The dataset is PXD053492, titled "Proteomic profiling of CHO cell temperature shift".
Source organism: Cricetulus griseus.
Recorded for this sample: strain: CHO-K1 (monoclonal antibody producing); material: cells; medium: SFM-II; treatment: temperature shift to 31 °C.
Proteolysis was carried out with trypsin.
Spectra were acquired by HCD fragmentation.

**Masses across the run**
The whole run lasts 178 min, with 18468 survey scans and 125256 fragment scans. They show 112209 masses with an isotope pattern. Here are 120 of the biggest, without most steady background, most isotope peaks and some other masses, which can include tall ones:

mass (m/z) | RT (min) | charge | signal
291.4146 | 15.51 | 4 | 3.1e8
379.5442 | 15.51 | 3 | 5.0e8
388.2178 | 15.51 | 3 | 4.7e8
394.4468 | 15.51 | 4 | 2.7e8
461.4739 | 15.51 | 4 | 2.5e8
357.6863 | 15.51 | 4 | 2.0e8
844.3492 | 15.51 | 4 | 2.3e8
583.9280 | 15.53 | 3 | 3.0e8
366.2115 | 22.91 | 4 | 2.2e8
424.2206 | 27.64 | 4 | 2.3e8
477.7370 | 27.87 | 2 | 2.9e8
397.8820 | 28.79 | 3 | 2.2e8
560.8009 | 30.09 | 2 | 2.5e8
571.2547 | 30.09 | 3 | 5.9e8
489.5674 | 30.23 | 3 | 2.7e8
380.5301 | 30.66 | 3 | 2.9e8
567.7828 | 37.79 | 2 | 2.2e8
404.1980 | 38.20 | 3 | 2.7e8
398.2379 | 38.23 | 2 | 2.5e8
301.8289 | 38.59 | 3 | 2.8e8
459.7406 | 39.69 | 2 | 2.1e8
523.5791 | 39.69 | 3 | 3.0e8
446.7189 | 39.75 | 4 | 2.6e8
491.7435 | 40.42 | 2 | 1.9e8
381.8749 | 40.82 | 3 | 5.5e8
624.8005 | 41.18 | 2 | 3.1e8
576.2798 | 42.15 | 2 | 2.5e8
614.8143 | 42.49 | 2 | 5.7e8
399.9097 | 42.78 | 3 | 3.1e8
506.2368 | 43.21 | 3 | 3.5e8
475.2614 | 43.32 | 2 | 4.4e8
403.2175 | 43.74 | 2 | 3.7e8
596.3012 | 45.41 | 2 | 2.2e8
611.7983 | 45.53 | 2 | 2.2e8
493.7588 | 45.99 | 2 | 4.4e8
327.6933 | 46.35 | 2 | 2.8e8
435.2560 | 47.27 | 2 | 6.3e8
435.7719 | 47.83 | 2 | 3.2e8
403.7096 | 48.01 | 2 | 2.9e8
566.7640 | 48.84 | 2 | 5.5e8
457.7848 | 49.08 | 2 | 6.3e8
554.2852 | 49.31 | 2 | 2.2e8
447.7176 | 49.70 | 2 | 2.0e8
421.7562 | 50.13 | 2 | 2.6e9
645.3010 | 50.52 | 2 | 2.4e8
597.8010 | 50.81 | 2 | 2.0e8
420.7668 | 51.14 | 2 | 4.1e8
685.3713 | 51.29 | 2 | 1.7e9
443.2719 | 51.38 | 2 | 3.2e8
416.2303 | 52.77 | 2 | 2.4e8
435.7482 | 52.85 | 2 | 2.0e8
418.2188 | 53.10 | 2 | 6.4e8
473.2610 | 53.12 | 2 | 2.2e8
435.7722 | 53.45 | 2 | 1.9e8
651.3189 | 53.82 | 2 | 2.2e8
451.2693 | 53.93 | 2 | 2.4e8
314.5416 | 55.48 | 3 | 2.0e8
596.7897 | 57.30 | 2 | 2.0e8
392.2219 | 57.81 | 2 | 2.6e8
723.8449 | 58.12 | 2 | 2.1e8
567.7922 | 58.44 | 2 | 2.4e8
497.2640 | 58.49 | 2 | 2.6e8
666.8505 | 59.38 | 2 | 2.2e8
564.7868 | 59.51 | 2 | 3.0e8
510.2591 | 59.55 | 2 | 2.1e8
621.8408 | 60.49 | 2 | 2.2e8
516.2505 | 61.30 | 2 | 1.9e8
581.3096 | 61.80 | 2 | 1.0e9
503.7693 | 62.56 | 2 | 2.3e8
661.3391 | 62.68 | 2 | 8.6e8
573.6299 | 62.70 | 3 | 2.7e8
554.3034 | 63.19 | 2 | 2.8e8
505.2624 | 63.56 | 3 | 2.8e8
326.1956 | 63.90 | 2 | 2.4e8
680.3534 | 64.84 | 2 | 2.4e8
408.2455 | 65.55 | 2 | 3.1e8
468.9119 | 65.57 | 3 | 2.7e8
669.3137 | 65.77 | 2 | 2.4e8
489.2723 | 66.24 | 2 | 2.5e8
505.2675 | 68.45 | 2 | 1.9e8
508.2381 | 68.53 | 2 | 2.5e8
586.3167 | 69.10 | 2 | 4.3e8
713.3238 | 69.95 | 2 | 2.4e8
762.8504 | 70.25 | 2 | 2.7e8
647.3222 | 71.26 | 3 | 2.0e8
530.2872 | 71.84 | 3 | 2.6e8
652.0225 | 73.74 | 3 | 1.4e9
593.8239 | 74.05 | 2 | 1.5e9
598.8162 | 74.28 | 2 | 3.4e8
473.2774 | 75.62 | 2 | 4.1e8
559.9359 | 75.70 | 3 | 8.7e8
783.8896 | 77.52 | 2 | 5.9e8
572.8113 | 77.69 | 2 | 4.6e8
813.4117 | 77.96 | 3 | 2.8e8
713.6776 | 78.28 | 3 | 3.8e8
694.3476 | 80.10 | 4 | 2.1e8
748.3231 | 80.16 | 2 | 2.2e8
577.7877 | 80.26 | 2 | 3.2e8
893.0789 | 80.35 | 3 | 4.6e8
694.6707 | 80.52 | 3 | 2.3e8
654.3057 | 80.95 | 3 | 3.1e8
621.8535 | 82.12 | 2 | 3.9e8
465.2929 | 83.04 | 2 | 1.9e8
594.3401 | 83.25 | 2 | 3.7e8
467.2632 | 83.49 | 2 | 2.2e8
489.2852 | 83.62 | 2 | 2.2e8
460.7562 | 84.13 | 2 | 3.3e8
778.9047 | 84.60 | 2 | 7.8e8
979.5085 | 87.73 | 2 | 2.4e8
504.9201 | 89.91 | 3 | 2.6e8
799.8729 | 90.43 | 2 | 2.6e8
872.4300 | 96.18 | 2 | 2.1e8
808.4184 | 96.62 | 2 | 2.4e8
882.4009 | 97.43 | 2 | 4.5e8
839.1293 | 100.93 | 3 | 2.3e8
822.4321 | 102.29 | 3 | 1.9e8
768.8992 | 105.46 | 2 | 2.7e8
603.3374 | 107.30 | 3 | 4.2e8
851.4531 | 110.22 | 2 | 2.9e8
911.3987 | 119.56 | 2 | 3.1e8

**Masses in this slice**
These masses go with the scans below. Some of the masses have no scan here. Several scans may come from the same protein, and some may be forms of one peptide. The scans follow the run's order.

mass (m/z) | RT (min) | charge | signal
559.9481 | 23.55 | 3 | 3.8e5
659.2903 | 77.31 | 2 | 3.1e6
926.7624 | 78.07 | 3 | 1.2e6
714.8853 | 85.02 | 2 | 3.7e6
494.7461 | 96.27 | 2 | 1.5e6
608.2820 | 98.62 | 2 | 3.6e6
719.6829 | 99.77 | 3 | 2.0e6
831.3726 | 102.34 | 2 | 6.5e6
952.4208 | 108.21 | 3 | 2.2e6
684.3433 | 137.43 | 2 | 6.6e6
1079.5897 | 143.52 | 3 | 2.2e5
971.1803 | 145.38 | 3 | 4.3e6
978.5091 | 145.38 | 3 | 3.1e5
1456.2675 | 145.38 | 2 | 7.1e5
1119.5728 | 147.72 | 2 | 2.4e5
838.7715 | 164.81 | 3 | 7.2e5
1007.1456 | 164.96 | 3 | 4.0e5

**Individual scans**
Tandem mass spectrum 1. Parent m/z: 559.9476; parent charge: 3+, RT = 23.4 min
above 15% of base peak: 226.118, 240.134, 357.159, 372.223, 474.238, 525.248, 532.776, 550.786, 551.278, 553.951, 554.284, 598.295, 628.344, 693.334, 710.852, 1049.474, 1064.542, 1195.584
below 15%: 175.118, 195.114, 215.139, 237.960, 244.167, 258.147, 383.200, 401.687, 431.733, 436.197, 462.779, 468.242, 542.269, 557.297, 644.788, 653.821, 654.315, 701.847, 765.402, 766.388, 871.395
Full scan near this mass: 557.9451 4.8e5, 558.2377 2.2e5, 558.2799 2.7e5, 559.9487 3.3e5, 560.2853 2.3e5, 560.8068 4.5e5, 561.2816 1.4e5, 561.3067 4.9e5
Proposed peptide: EKPQMPTTHAGQPQK
Probability: 99%
Assigned peaks: 226.12 -> internal PQ | 240.13 -> b2-18 | 258.15 -> b2 | 357.16 -> internal PQM | 372.22 -> y3 | 383.20 -> y7^2 | 474.24 -> y13^3 | 532.78 -> y10^2 | 553.95 -> precursor-18^3 | 554.28 -> precursor-17^3 | 557.30 -> y5 | 598.30 -> y11^2 | 628.34 -> y6 | 653.82 -> b12^2 | 693.33 -> b6-18 | 701.85 -> y13-18^2 | 710.85 -> y13^2 | 765.40 -> y7 | 766.39 -> y14-17^2 | 1064.54 -> y10 | 1195.58 -> y11

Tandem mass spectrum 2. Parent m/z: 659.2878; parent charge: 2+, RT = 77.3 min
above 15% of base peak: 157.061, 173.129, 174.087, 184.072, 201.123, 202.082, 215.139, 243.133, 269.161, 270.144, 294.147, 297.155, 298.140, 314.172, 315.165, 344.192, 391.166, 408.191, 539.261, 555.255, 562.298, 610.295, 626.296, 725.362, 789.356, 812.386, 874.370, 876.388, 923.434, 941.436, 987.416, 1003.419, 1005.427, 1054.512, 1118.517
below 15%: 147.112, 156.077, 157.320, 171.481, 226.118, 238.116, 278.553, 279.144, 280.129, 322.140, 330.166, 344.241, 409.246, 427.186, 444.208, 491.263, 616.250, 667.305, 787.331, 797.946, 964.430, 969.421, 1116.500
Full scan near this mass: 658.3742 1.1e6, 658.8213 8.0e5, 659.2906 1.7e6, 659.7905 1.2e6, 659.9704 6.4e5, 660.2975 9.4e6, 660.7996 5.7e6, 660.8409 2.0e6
Proposed peptide: NSLESC(+57.02)AFNM(+15.99)K picked at isotope +1
Probability: 99%
Assigned peaks: 147.11 -> y1 | 173.13 -> internal SL-28 | 174.09 -> a2 | 184.07 -> b2-18 | 201.12 -> internal SL | 202.08 -> b2 | 215.14 -> internal LE-28 | 243.13 -> internal LE | 294.15 -> y2 | 297.16 -> b3-18 | 298.14 -> b3-17 | 315.17 -> b3 | 330.17 -> internal SLE | 344.19 -> y3-64 | 391.17 -> y3-17 | 408.19 -> y3 | 444.21 -> b4 | 491.26 -> y4-64 | 555.26 -> y4 | 562.30 -> y5-64 | 626.30 -> y5

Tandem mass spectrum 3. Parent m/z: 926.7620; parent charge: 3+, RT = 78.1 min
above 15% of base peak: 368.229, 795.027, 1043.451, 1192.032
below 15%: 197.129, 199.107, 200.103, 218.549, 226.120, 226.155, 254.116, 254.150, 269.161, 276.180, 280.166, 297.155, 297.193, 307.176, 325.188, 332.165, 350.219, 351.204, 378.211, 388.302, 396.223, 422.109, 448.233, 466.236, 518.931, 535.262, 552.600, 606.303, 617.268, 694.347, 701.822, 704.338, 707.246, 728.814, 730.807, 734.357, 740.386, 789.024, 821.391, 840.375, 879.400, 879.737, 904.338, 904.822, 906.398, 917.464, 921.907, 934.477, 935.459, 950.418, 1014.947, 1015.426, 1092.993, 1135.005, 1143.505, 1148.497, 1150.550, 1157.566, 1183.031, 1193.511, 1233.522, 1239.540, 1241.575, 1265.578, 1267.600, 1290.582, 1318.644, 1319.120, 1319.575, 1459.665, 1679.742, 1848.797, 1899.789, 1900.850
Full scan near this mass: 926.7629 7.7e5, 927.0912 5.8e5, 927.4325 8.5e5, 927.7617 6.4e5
Proposed peptide: AAGPVPTVGEGYGYGHDSELSQASAAMR
Probability: 99%
Assigned peaks: 197.13 -> internal PV | 199.11 -> internal PT | 200.10 -> b3 | 226.12 -> internal AGP | 254.15 -> internal GPV | 269.16 -> a4 | 297.16 -> b4 | 325.19 -> internal AGPV | 351.20 -> internal GPVP | 368.23 -> a5 | 378.21 -> b5-18 | 396.22 -> b5 | 448.23 -> y4 | 535.26 -> y5 | 606.30 -> y6 | 701.82 -> y13^2 | 734.36 -> y7 | 821.39 -> y8 | 840.38 -> y16^2 | 879.40 -> y26^3 | 879.74 -> y26^3 M+1 | 921.91 -> y17^2 | 934.48 -> y9 | 950.42 -> y18^2 | 1014.95 -> y19^2 | 1043.45 -> y20^2 | 1092.99 -> y21^2 | 1143.51 -> y22^2 | 1150.55 -> y11 | 1183.03 -> y23-18^2 | 1192.03 -> y23^2 | 1241.58 -> y24^2 | 1265.58 -> y12 | 1459.67 -> y14 | 1679.74 -> y16

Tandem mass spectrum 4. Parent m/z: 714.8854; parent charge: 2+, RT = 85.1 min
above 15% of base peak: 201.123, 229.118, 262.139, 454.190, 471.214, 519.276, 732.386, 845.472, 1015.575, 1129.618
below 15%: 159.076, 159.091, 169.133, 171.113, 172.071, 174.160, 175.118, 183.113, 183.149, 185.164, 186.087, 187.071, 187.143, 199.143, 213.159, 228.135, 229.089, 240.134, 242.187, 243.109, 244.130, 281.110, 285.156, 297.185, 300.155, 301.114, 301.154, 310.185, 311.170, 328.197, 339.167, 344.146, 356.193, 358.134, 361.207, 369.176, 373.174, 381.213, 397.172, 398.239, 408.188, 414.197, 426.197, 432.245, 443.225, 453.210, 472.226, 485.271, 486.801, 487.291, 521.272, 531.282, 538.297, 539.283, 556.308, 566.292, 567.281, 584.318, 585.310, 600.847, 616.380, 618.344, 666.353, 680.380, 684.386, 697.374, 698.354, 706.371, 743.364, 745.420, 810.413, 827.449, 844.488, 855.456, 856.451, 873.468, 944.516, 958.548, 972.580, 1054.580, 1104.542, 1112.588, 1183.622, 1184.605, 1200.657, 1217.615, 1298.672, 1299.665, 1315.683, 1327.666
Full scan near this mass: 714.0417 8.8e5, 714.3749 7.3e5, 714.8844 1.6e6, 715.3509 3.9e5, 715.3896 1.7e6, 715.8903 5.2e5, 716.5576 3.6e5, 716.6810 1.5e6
Proposed peptide: IDANGILNVSAVDK
Probability: 99%
Assigned peaks: 159.08 -> internal SA | 171.11 -> internal GI | 172.07 -> internal NG | 186.09 -> internal AN | 187.07 -> internal DA | 201.12 -> a2 | 228.14 -> internal LN | 229.12 -> b2 | 243.11 -> internal ANG | 244.13 -> y2-18 | 262.14 -> y2 | 285.16 -> internal NGI | 300.16 -> b3 | 301.11 -> internal DAN | 356.19 -> internal ANGI | 358.13 -> internal DANG | 361.21 -> y3 | 373.17 -> internal SAVD | 397.17 -> b4-17 | 398.24 -> internal NGIL | 414.20 -> b4 | 432.25 -> y4 | 443.23 -> a5 | 453.21 -> b5-18 | 454.19 -> b5-17 | 471.21 -> b5 | 519.28 -> y5 | 556.31 -> y11-18^2 | 566.29 -> b6-18 | 567.28 -> b6-17 | 618.34 -> y6 | 706.37 -> precursor-17^2 | 732.39 -> y7 | 845.47 -> y8 | 958.55 -> y9 | 1015.58 -> y10 | 1112.59 -> y11-17 | 1129.62 -> y11 | 1183.62 -> y12-17 | 1200.66 -> y12 | 1315.68 -> y13

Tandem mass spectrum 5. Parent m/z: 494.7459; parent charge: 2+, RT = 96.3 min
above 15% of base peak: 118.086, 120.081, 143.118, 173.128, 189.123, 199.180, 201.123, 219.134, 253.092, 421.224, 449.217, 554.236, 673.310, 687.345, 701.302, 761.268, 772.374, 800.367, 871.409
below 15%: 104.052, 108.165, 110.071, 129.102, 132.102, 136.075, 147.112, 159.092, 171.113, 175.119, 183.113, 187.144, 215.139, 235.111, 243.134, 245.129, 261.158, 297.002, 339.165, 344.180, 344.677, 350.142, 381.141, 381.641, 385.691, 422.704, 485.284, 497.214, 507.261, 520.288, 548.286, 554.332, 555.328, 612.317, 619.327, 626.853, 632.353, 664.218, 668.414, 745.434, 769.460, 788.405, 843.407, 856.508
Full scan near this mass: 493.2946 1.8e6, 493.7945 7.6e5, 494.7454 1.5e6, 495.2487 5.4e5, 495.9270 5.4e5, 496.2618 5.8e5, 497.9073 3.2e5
Proposed peptide: DHPFGFVAV
Probability: 99%
Assigned peaks: 110.07 -> immonium H | 118.09 -> y1 | 120.08 -> immonium F | 171.11 -> y2-18 | 189.12 -> y2 | 245.13 -> internal PF | 253.09 -> b2 | 350.14 -> b3 | 449.22 -> internal PFGF | 497.21 -> b4 | 548.29 -> internal PFGFV | 554.24 -> b5 | 619.33 -> internal PFGFVA | 673.31 -> a6 | 701.30 -> b6 | 772.37 -> a7 | 800.37 -> b7 | 871.41 -> b8

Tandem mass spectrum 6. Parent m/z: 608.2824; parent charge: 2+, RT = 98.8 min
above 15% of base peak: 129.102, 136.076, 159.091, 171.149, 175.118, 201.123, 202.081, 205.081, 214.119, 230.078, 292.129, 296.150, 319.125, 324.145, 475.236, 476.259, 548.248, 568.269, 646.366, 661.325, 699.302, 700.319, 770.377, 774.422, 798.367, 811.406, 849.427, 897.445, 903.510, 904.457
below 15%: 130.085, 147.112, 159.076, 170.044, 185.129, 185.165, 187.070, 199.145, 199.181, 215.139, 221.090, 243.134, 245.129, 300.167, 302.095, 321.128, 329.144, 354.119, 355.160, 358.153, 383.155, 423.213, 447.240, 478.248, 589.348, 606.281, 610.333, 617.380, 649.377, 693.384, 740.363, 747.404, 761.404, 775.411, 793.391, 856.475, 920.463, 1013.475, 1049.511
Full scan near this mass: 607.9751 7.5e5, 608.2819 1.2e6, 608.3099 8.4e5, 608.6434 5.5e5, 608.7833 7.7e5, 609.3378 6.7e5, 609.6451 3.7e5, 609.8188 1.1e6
Proposed peptide: HWPFMVVNDA
Probability: 99%
Assigned peaks: 159.09 -> immonium W | 187.07 -> y2-18 | 205.08 -> y2 | 296.15 -> a2 | 302.10 -> y3-17 | 319.13 -> y3 | 324.15 -> b2 | 329.14 -> internal VND | 475.24 -> internal PFMV | 568.27 -> b4 | 699.30 -> b5 | 770.38 -> a6 | 798.37 -> b6 | 897.45 -> b7

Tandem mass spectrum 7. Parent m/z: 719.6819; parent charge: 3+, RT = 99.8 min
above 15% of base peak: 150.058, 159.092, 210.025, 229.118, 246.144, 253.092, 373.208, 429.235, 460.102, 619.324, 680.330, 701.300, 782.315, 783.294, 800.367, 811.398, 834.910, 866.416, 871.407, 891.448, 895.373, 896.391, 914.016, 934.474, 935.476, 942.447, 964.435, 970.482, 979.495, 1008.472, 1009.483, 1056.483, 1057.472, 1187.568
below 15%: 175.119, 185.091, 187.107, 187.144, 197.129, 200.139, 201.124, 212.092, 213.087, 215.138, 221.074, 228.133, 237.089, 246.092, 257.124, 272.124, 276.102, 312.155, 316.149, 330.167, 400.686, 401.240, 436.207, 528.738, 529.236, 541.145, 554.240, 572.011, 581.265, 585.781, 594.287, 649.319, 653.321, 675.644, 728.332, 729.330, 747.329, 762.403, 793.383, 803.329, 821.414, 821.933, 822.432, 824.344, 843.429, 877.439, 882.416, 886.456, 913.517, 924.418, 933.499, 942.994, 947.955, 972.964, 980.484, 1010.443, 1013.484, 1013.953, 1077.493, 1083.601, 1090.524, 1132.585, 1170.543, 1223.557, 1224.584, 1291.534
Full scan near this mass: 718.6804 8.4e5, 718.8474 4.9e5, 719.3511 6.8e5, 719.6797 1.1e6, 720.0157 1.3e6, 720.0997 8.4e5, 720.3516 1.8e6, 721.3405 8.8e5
Against scan 5, the neutral mass is about 1168.55 Da heavier. Recurring here: that scan's b2, b5, b6, b7 and b8.
Proposed peptide: DHPFGFVAVPTKNPDGTMNL
Probability: 99%
Assigned peaks: 228.13 -> y2-18 | 229.12 -> y2-17 | 246.14 -> y2 | 253.09 -> b2 | 400.69 -> b7^2 | 436.21 -> b8^2 | 554.24 -> b5 | 585.78 -> y11-17^2 | 594.29 -> y11^2 | 619.32 -> internal PFGFVA | 653.32 -> internal PTKNPD | 701.30 -> b6 | 729.33 -> y7-18 | 747.33 -> y7 | 800.37 -> b7 | 871.41 -> b8 | 882.42 -> b17-17^2 | 947.96 -> b18-17^2 | 970.48 -> b9 | 1013.48 -> b19^2 | 1090.52 -> y10 | 1170.54 -> y11-17 | 1187.57 -> y11

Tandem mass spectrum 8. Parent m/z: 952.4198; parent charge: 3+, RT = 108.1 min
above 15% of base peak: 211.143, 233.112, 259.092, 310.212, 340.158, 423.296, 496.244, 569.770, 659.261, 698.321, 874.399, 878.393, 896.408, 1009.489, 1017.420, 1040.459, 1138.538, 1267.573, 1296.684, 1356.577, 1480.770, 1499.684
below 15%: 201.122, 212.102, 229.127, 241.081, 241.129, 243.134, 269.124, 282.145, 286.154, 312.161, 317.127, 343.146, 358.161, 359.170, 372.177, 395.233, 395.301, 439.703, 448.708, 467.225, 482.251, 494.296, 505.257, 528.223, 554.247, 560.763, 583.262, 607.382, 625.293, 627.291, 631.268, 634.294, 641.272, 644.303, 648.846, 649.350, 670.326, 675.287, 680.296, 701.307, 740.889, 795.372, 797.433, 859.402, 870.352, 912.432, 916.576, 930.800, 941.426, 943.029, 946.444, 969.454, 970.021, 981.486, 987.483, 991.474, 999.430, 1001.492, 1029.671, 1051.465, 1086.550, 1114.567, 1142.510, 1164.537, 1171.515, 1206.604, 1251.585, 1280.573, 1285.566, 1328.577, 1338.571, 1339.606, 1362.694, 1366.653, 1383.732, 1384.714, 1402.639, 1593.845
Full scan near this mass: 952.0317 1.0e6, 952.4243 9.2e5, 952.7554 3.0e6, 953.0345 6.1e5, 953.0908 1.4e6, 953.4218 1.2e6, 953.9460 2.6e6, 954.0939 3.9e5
Proposed peptide: AGGMPGGMPGGFPGGGAPPSGGASSGPTIEEVD
Probability: 90%
Assigned peaks: 233.11 -> y2 | 317.13 -> b4 | 528.22 -> b7 | 631.27 -> a8 | 659.26 -> b8 | 859.40 -> y8 | 870.35 -> b11 | 946.44 -> y9 | 1017.42 -> b12 | 1328.58 -> a17 | 1338.57 -> b17-18 | 1356.58 -> b17 | 1402.64 -> y15 | 1499.68 -> y16

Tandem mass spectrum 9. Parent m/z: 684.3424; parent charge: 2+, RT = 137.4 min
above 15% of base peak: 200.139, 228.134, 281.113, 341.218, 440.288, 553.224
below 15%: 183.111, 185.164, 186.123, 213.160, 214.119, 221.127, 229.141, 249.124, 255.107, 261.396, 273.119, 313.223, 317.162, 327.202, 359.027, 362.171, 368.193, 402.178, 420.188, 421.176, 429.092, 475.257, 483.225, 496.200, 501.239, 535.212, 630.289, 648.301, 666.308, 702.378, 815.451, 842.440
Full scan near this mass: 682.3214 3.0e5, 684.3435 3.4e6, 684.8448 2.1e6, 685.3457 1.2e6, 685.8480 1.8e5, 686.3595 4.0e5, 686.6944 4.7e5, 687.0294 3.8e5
Proposed peptide: NVLIFDLGGGTFD
Probability: 99%
Assigned peaks: 186.12 -> a2 | 214.12 -> b2 | 228.13 -> internal LGG | 273.12 -> internal GGGT | 281.11 -> y2 | 327.20 -> b3 | 421.18 -> y4-18 | 440.29 -> b4 | 496.20 -> y5 | 535.21 -> y6-18 | 553.22 -> y6 | 648.30 -> y7-18 | 666.31 -> y7 | 702.38 -> b6 | 815.45 -> b7

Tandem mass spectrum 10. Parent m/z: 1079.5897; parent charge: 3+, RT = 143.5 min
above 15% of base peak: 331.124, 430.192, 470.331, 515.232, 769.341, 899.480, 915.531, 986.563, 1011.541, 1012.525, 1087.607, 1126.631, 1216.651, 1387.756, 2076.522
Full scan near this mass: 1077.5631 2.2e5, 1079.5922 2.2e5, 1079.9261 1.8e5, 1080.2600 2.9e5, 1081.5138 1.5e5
Proposed peptide: SENVQDLLLLDVTPLSLGIETAGGVMTPLIK
Probability: 90%
Assigned peaks: 331.12 -> b3 | 430.19 -> b4 | 470.33 -> y4 | 769.34 -> b7-17 | 915.53 -> y9 | 986.56 -> y10 | 1012.53 -> b9 | 1087.61 -> y11 | 1216.65 -> y12

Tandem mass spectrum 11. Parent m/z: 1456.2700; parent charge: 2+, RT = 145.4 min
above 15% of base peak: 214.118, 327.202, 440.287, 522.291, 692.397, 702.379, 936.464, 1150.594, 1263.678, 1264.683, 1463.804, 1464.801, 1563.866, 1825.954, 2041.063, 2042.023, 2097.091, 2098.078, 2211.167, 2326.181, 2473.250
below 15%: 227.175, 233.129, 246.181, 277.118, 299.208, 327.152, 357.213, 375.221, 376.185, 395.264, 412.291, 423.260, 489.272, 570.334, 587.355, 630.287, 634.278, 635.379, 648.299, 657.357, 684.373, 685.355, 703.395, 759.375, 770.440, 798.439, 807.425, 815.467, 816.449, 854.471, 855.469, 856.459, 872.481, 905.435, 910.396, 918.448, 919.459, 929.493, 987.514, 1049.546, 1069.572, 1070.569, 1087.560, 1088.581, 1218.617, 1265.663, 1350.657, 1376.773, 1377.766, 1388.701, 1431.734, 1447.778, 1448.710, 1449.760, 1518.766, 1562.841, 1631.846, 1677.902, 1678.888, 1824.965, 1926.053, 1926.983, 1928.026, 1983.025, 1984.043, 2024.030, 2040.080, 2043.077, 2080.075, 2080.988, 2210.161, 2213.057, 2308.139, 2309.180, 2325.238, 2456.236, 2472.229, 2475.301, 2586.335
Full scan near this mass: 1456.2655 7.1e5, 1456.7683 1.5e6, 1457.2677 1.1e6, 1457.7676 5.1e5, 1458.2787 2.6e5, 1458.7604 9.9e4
Relative to scan 9, this peptide measures about 1543.86 Da heavier. Shared peaks include scan 9's b2, b3, b4, b6 and b7. Shifted by that mass: that scan's y2 to 1824.97 (y16 here), y5 to 2040.08 (y19 here), y6 to 2097.09 (y20 here), y7 to 2210.16 (y21 here).
Proposed peptide: NVLIFDLGGGTFDVSILTIEDGIFEVK
Probability: 99%
Assigned peaks: 214.12 -> b2 | 227.18 -> internal LI | 246.18 -> y2 | 277.12 -> internal FE | 299.21 -> a3 | 327.20 -> b3 | 357.21 -> y3-18 | 375.22 -> y3 | 376.19 -> internal IFD | 412.29 -> a4 | 423.26 -> b4-17 | 440.29 -> b4 | 489.27 -> internal LIFD | 522.29 -> y4 | 570.33 -> b5-17 | 587.36 -> b5 | 635.38 -> y5 | 684.37 -> b6-18 | 685.36 -> b6-17 | 692.40 -> y6 | 702.38 -> b6 | 798.44 -> b7-17 | 807.43 -> y7 | 815.47 -> b7 | 854.47 -> b8-18 | 855.47 -> b8-17 | 872.48 -> b8 | 918.45 -> y8-18 | 919.46 -> y8-18 M+1 | 929.49 -> b9 | 936.46 -> y8 | 1049.55 -> y9 | 1069.57 -> b11-18 | 1070.57 -> b11-17 | 1087.56 -> b11 | 1150.59 -> y10 | 1263.68 -> y11 | 1264.68 -> y11 M+1 | 1376.77 -> y12 | 1377.77 -> y12 M+1 | 1431.73 -> b14-17 | 1447.78 -> precursor-17^2 | 1463.80 -> y13 | 1464.80 -> y13 M+1 | 1518.77 -> b15-17 | 1562.84 -> y14 | 1631.85 -> b16-17 | 1677.90 -> y15 | 1824.97 -> y16 | 1825.95 -> y16 M+1 | 1983.03 -> y18 | 1984.04 -> y18 M+1 | 2040.08 -> y19 | 2080.08 -> y20-17 | 2097.09 -> y20 | 2210.16 -> y21 | 2308.14 -> y22-17 | 2472.23 -> y23

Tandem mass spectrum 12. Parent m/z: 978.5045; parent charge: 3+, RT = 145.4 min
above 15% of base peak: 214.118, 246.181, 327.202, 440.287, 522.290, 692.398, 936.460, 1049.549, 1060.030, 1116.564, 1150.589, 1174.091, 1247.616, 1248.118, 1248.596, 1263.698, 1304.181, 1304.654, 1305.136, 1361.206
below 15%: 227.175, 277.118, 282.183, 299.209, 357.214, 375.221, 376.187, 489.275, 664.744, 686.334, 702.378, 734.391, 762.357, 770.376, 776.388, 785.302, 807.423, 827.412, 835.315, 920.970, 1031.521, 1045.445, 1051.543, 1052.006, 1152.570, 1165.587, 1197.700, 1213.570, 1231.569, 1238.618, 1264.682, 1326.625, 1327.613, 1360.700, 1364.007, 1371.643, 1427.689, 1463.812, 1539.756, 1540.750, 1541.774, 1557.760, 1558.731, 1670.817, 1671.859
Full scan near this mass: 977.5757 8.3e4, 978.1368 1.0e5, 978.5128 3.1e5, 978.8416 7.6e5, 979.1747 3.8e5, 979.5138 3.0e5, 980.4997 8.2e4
Against scan 11, this peptide measures about 21.97 Da heavier. Shared peaks include scan 11's y4, y6, y7, y8, y9, y10, y11 and y13.
Proposed peptide: NVLIFDLGGGTFDVSILTIEDGIFEVK plus a sodium ion in place of a proton (+21.982 Da), site not determined
Probability: 90%
Assigned peaks: 214.12 -> b2 | 227.18 -> internal LI | 246.18 -> y2 | 277.12 -> internal FE | 299.21 -> a3 | 327.20 -> b3 | 357.21 -> y3-18 | 375.22 -> y3 | 376.19 -> internal IFD | 440.29 -> b4 | 522.29 -> y4 | 692.40 -> y6 | 702.38 -> b6 | 807.42 -> y7 | 936.46 -> y8 | 1031.52 -> y19^2 | 1049.55 -> y9 | 1060.03 -> y20^2 | 1116.56 -> y21^2 | 1150.59 -> y10 | 1165.59 -> y22-17^2 | 1174.09 -> y22^2 | 1238.62 -> y23-18^2 | 1247.62 -> y23^2 | 1248.12 -> y23^2 M+1 | 1263.70 -> y11 | 1304.18 -> y24^2 | 1360.70 -> y25^2 | 1361.21 -> y25^2 M+1 | 1371.64 -> b13 | 1463.81 -> y13 | 1539.76 -> b15-18 | 1540.75 -> b15-17 | 1557.76 -> b15 | 1670.82 -> b16

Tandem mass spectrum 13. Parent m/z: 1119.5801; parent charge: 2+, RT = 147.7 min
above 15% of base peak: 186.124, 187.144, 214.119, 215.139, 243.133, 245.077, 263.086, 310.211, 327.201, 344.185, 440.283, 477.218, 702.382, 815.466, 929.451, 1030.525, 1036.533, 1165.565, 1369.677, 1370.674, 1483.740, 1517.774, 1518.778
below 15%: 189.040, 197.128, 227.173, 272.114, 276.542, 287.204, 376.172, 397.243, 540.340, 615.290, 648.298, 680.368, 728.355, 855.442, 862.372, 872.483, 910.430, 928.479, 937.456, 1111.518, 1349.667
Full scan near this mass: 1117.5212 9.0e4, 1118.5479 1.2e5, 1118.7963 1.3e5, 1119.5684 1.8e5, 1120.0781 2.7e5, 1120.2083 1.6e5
Relative to scan 11, this peptide measures about 673.38 Da lighter. Recurring here: that scan's b2, b3, b4, b6, b7 and b8. Moved by the same mass: scan 11's y8 to 263.09 (y2 here), y9 to 376.17 (y3 here), y10 to 477.22 (y4 here).
Proposed peptide: NVLIFDLGGGTFDVSILTIED
Probability: 99%
Assigned peaks: 186.12 -> a2 | 187.14 -> internal LT-28 | 197.13 -> internal LT-18 | 214.12 -> b2 | 215.14 -> internal LT | 227.17 -> internal LI | 243.13 -> internal IE | 245.08 -> y2-18 | 263.09 -> y2 | 327.20 -> b3 | 376.17 -> y3 | 440.28 -> b4 | 477.22 -> y4 | 702.38 -> b6 | 815.47 -> b7 | 872.48 -> b8 | 1349.67 -> b13 | 1517.77 -> b15-18 | 1518.78 -> y15-18

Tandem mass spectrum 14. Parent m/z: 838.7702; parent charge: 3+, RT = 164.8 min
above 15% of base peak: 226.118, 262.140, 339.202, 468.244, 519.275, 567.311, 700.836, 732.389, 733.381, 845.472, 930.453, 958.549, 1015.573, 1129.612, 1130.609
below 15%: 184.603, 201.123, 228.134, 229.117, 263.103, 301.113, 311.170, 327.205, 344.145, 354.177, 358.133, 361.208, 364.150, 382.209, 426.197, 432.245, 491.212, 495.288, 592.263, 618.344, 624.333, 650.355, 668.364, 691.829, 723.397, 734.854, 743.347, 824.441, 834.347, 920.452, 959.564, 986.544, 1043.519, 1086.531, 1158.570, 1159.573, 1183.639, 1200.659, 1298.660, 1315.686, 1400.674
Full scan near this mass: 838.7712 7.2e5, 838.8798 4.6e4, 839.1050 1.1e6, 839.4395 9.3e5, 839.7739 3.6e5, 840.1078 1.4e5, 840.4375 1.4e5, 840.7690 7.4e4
Compared with scan 4, this peptide measures about 1085.53 Da heavier. Shared peaks include that scan's y6, y7, y8, y9, y10, y11, y12 and y13.
Proposed peptide: GVPQIEVTFDIDANGILNVSAVDK
Probability: 99%
Assigned peaks: 201.12 -> internal VT | 226.12 -> internal PQ | 228.13 -> internal LN | 229.12 -> internal EV | 262.14 -> y2 | 263.10 -> internal FD | 301.11 -> internal DAN | 339.20 -> internal PQI | 344.15 -> internal DID | 358.13 -> internal DANG | 361.21 -> y3 | 364.15 -> internal TFD | 382.21 -> b4 | 432.25 -> y4 | 468.24 -> internal PQIE | 491.21 -> internal FDID | 495.29 -> b5 | 519.28 -> y5 | 567.31 -> internal PQIEV | 618.34 -> y6 | 624.33 -> b6 | 723.40 -> b7 | 732.39 -> y7 | 824.44 -> b8 | 845.47 -> y8 | 958.55 -> y9 | 1015.57 -> y10 | 1086.53 -> b10 | 1129.61 -> y11 | 1130.61 -> y11 M+1 | 1183.64 -> y12-17 | 1200.66 -> y12 | 1298.66 -> y13-17 | 1315.69 -> y13

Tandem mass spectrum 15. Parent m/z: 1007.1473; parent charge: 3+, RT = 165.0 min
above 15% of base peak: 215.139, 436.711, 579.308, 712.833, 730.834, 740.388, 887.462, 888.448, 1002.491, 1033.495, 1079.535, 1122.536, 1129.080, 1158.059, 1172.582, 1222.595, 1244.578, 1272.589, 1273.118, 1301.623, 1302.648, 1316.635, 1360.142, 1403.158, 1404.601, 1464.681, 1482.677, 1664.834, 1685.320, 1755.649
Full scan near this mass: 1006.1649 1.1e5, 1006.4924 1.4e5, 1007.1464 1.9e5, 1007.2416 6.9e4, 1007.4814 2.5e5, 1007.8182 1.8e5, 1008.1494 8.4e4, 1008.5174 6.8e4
Proposed peptide: TLSSSTQASIEIDSLYEGIDFYTSITR with a sodium ion in place of a proton (+21.982 Da) (unlocalised)
Probability: 40%
Assigned peaks: 215.14 -> b2 | 740.39 -> y6 | 887.46 -> y7 | 1002.49 -> y8 | 1122.54 -> y19^2 | 1158.06 -> y20^2 | 1172.58 -> y10 | 1222.60 -> b12-18 | 1272.59 -> y22^2 | 1301.62 -> y11 | 1403.16 -> y25^2 | 1464.68 -> y12 | 1664.83 -> y14

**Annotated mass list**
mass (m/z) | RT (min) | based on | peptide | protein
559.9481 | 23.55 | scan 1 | EKPQMPTTHAGQPQK | Ubap2
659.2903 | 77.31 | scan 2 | NSLESC(+57.02)AFNM(+15.99)K picked at isotope +1 | a variant or close relative of HSPA8
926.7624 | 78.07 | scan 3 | AAGPVPTVGEGYGYGHDSELSQASAAMR | RNA binding motif protein 4 (G3I4K9)
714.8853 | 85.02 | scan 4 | IDANGILNVSAVDK | HSPA8
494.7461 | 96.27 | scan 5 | DHPFGFVAV | Ube2i
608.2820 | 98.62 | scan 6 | HWPFMVVNDA | HSPA8
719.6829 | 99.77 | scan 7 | DHPFGFVAVPTKNPDGTMNL | Ube2i
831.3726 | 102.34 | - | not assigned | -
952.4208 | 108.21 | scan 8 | AGGMPGGMPGGFPGGGAPPSGGASSGPTIEEVD | HSPA8
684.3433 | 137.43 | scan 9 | NVLIFDLGGGTFD | HSPA8
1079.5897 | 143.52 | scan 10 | SENVQDLLLLDVTPLSLGIETAGGVMTPLIK | a variant or close relative of HSPA8
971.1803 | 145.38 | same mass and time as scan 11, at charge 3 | NVLIFDLGGGTFDVSILTIEDGIFEVK | HSPA8
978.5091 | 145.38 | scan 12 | NVLIFDLGGGTFDVSILTIEDGIFEVK, carrying a sodium ion in place of a proton (+21.982 Da) at an undetermined site | HSPA8
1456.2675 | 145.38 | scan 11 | NVLIFDLGGGTFDVSILTIEDGIFEVK | HSPA8
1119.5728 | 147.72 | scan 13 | NVLIFDLGGGTFDVSILTIED | HSPA8
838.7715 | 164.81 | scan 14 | GVPQIEVTFDIDANGILNVSAVDK | HSPA8
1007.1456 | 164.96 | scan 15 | TLSSSTQASIEIDSLYEGIDFYTSITR plus a sodium ion in place of a proton (+21.982 Da), site not determined (only a guess) | HSPA8, if the peptide is right

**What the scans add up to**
- Scans 2, 4, 6, 8, 9, 10, 11, 12, 13 and 14: 9 peptides of Heat shock cognate 71 kDa protein (HSPA8, P19378) or of its close relatives. Scan 15 may belong here too.
- Scans 5 and 7: 2 peptides of SUMO-conjugating enzyme UBC9 (Ube2i, A0A8C2MT08). These scans cover residues 19-38 of its 158 residues.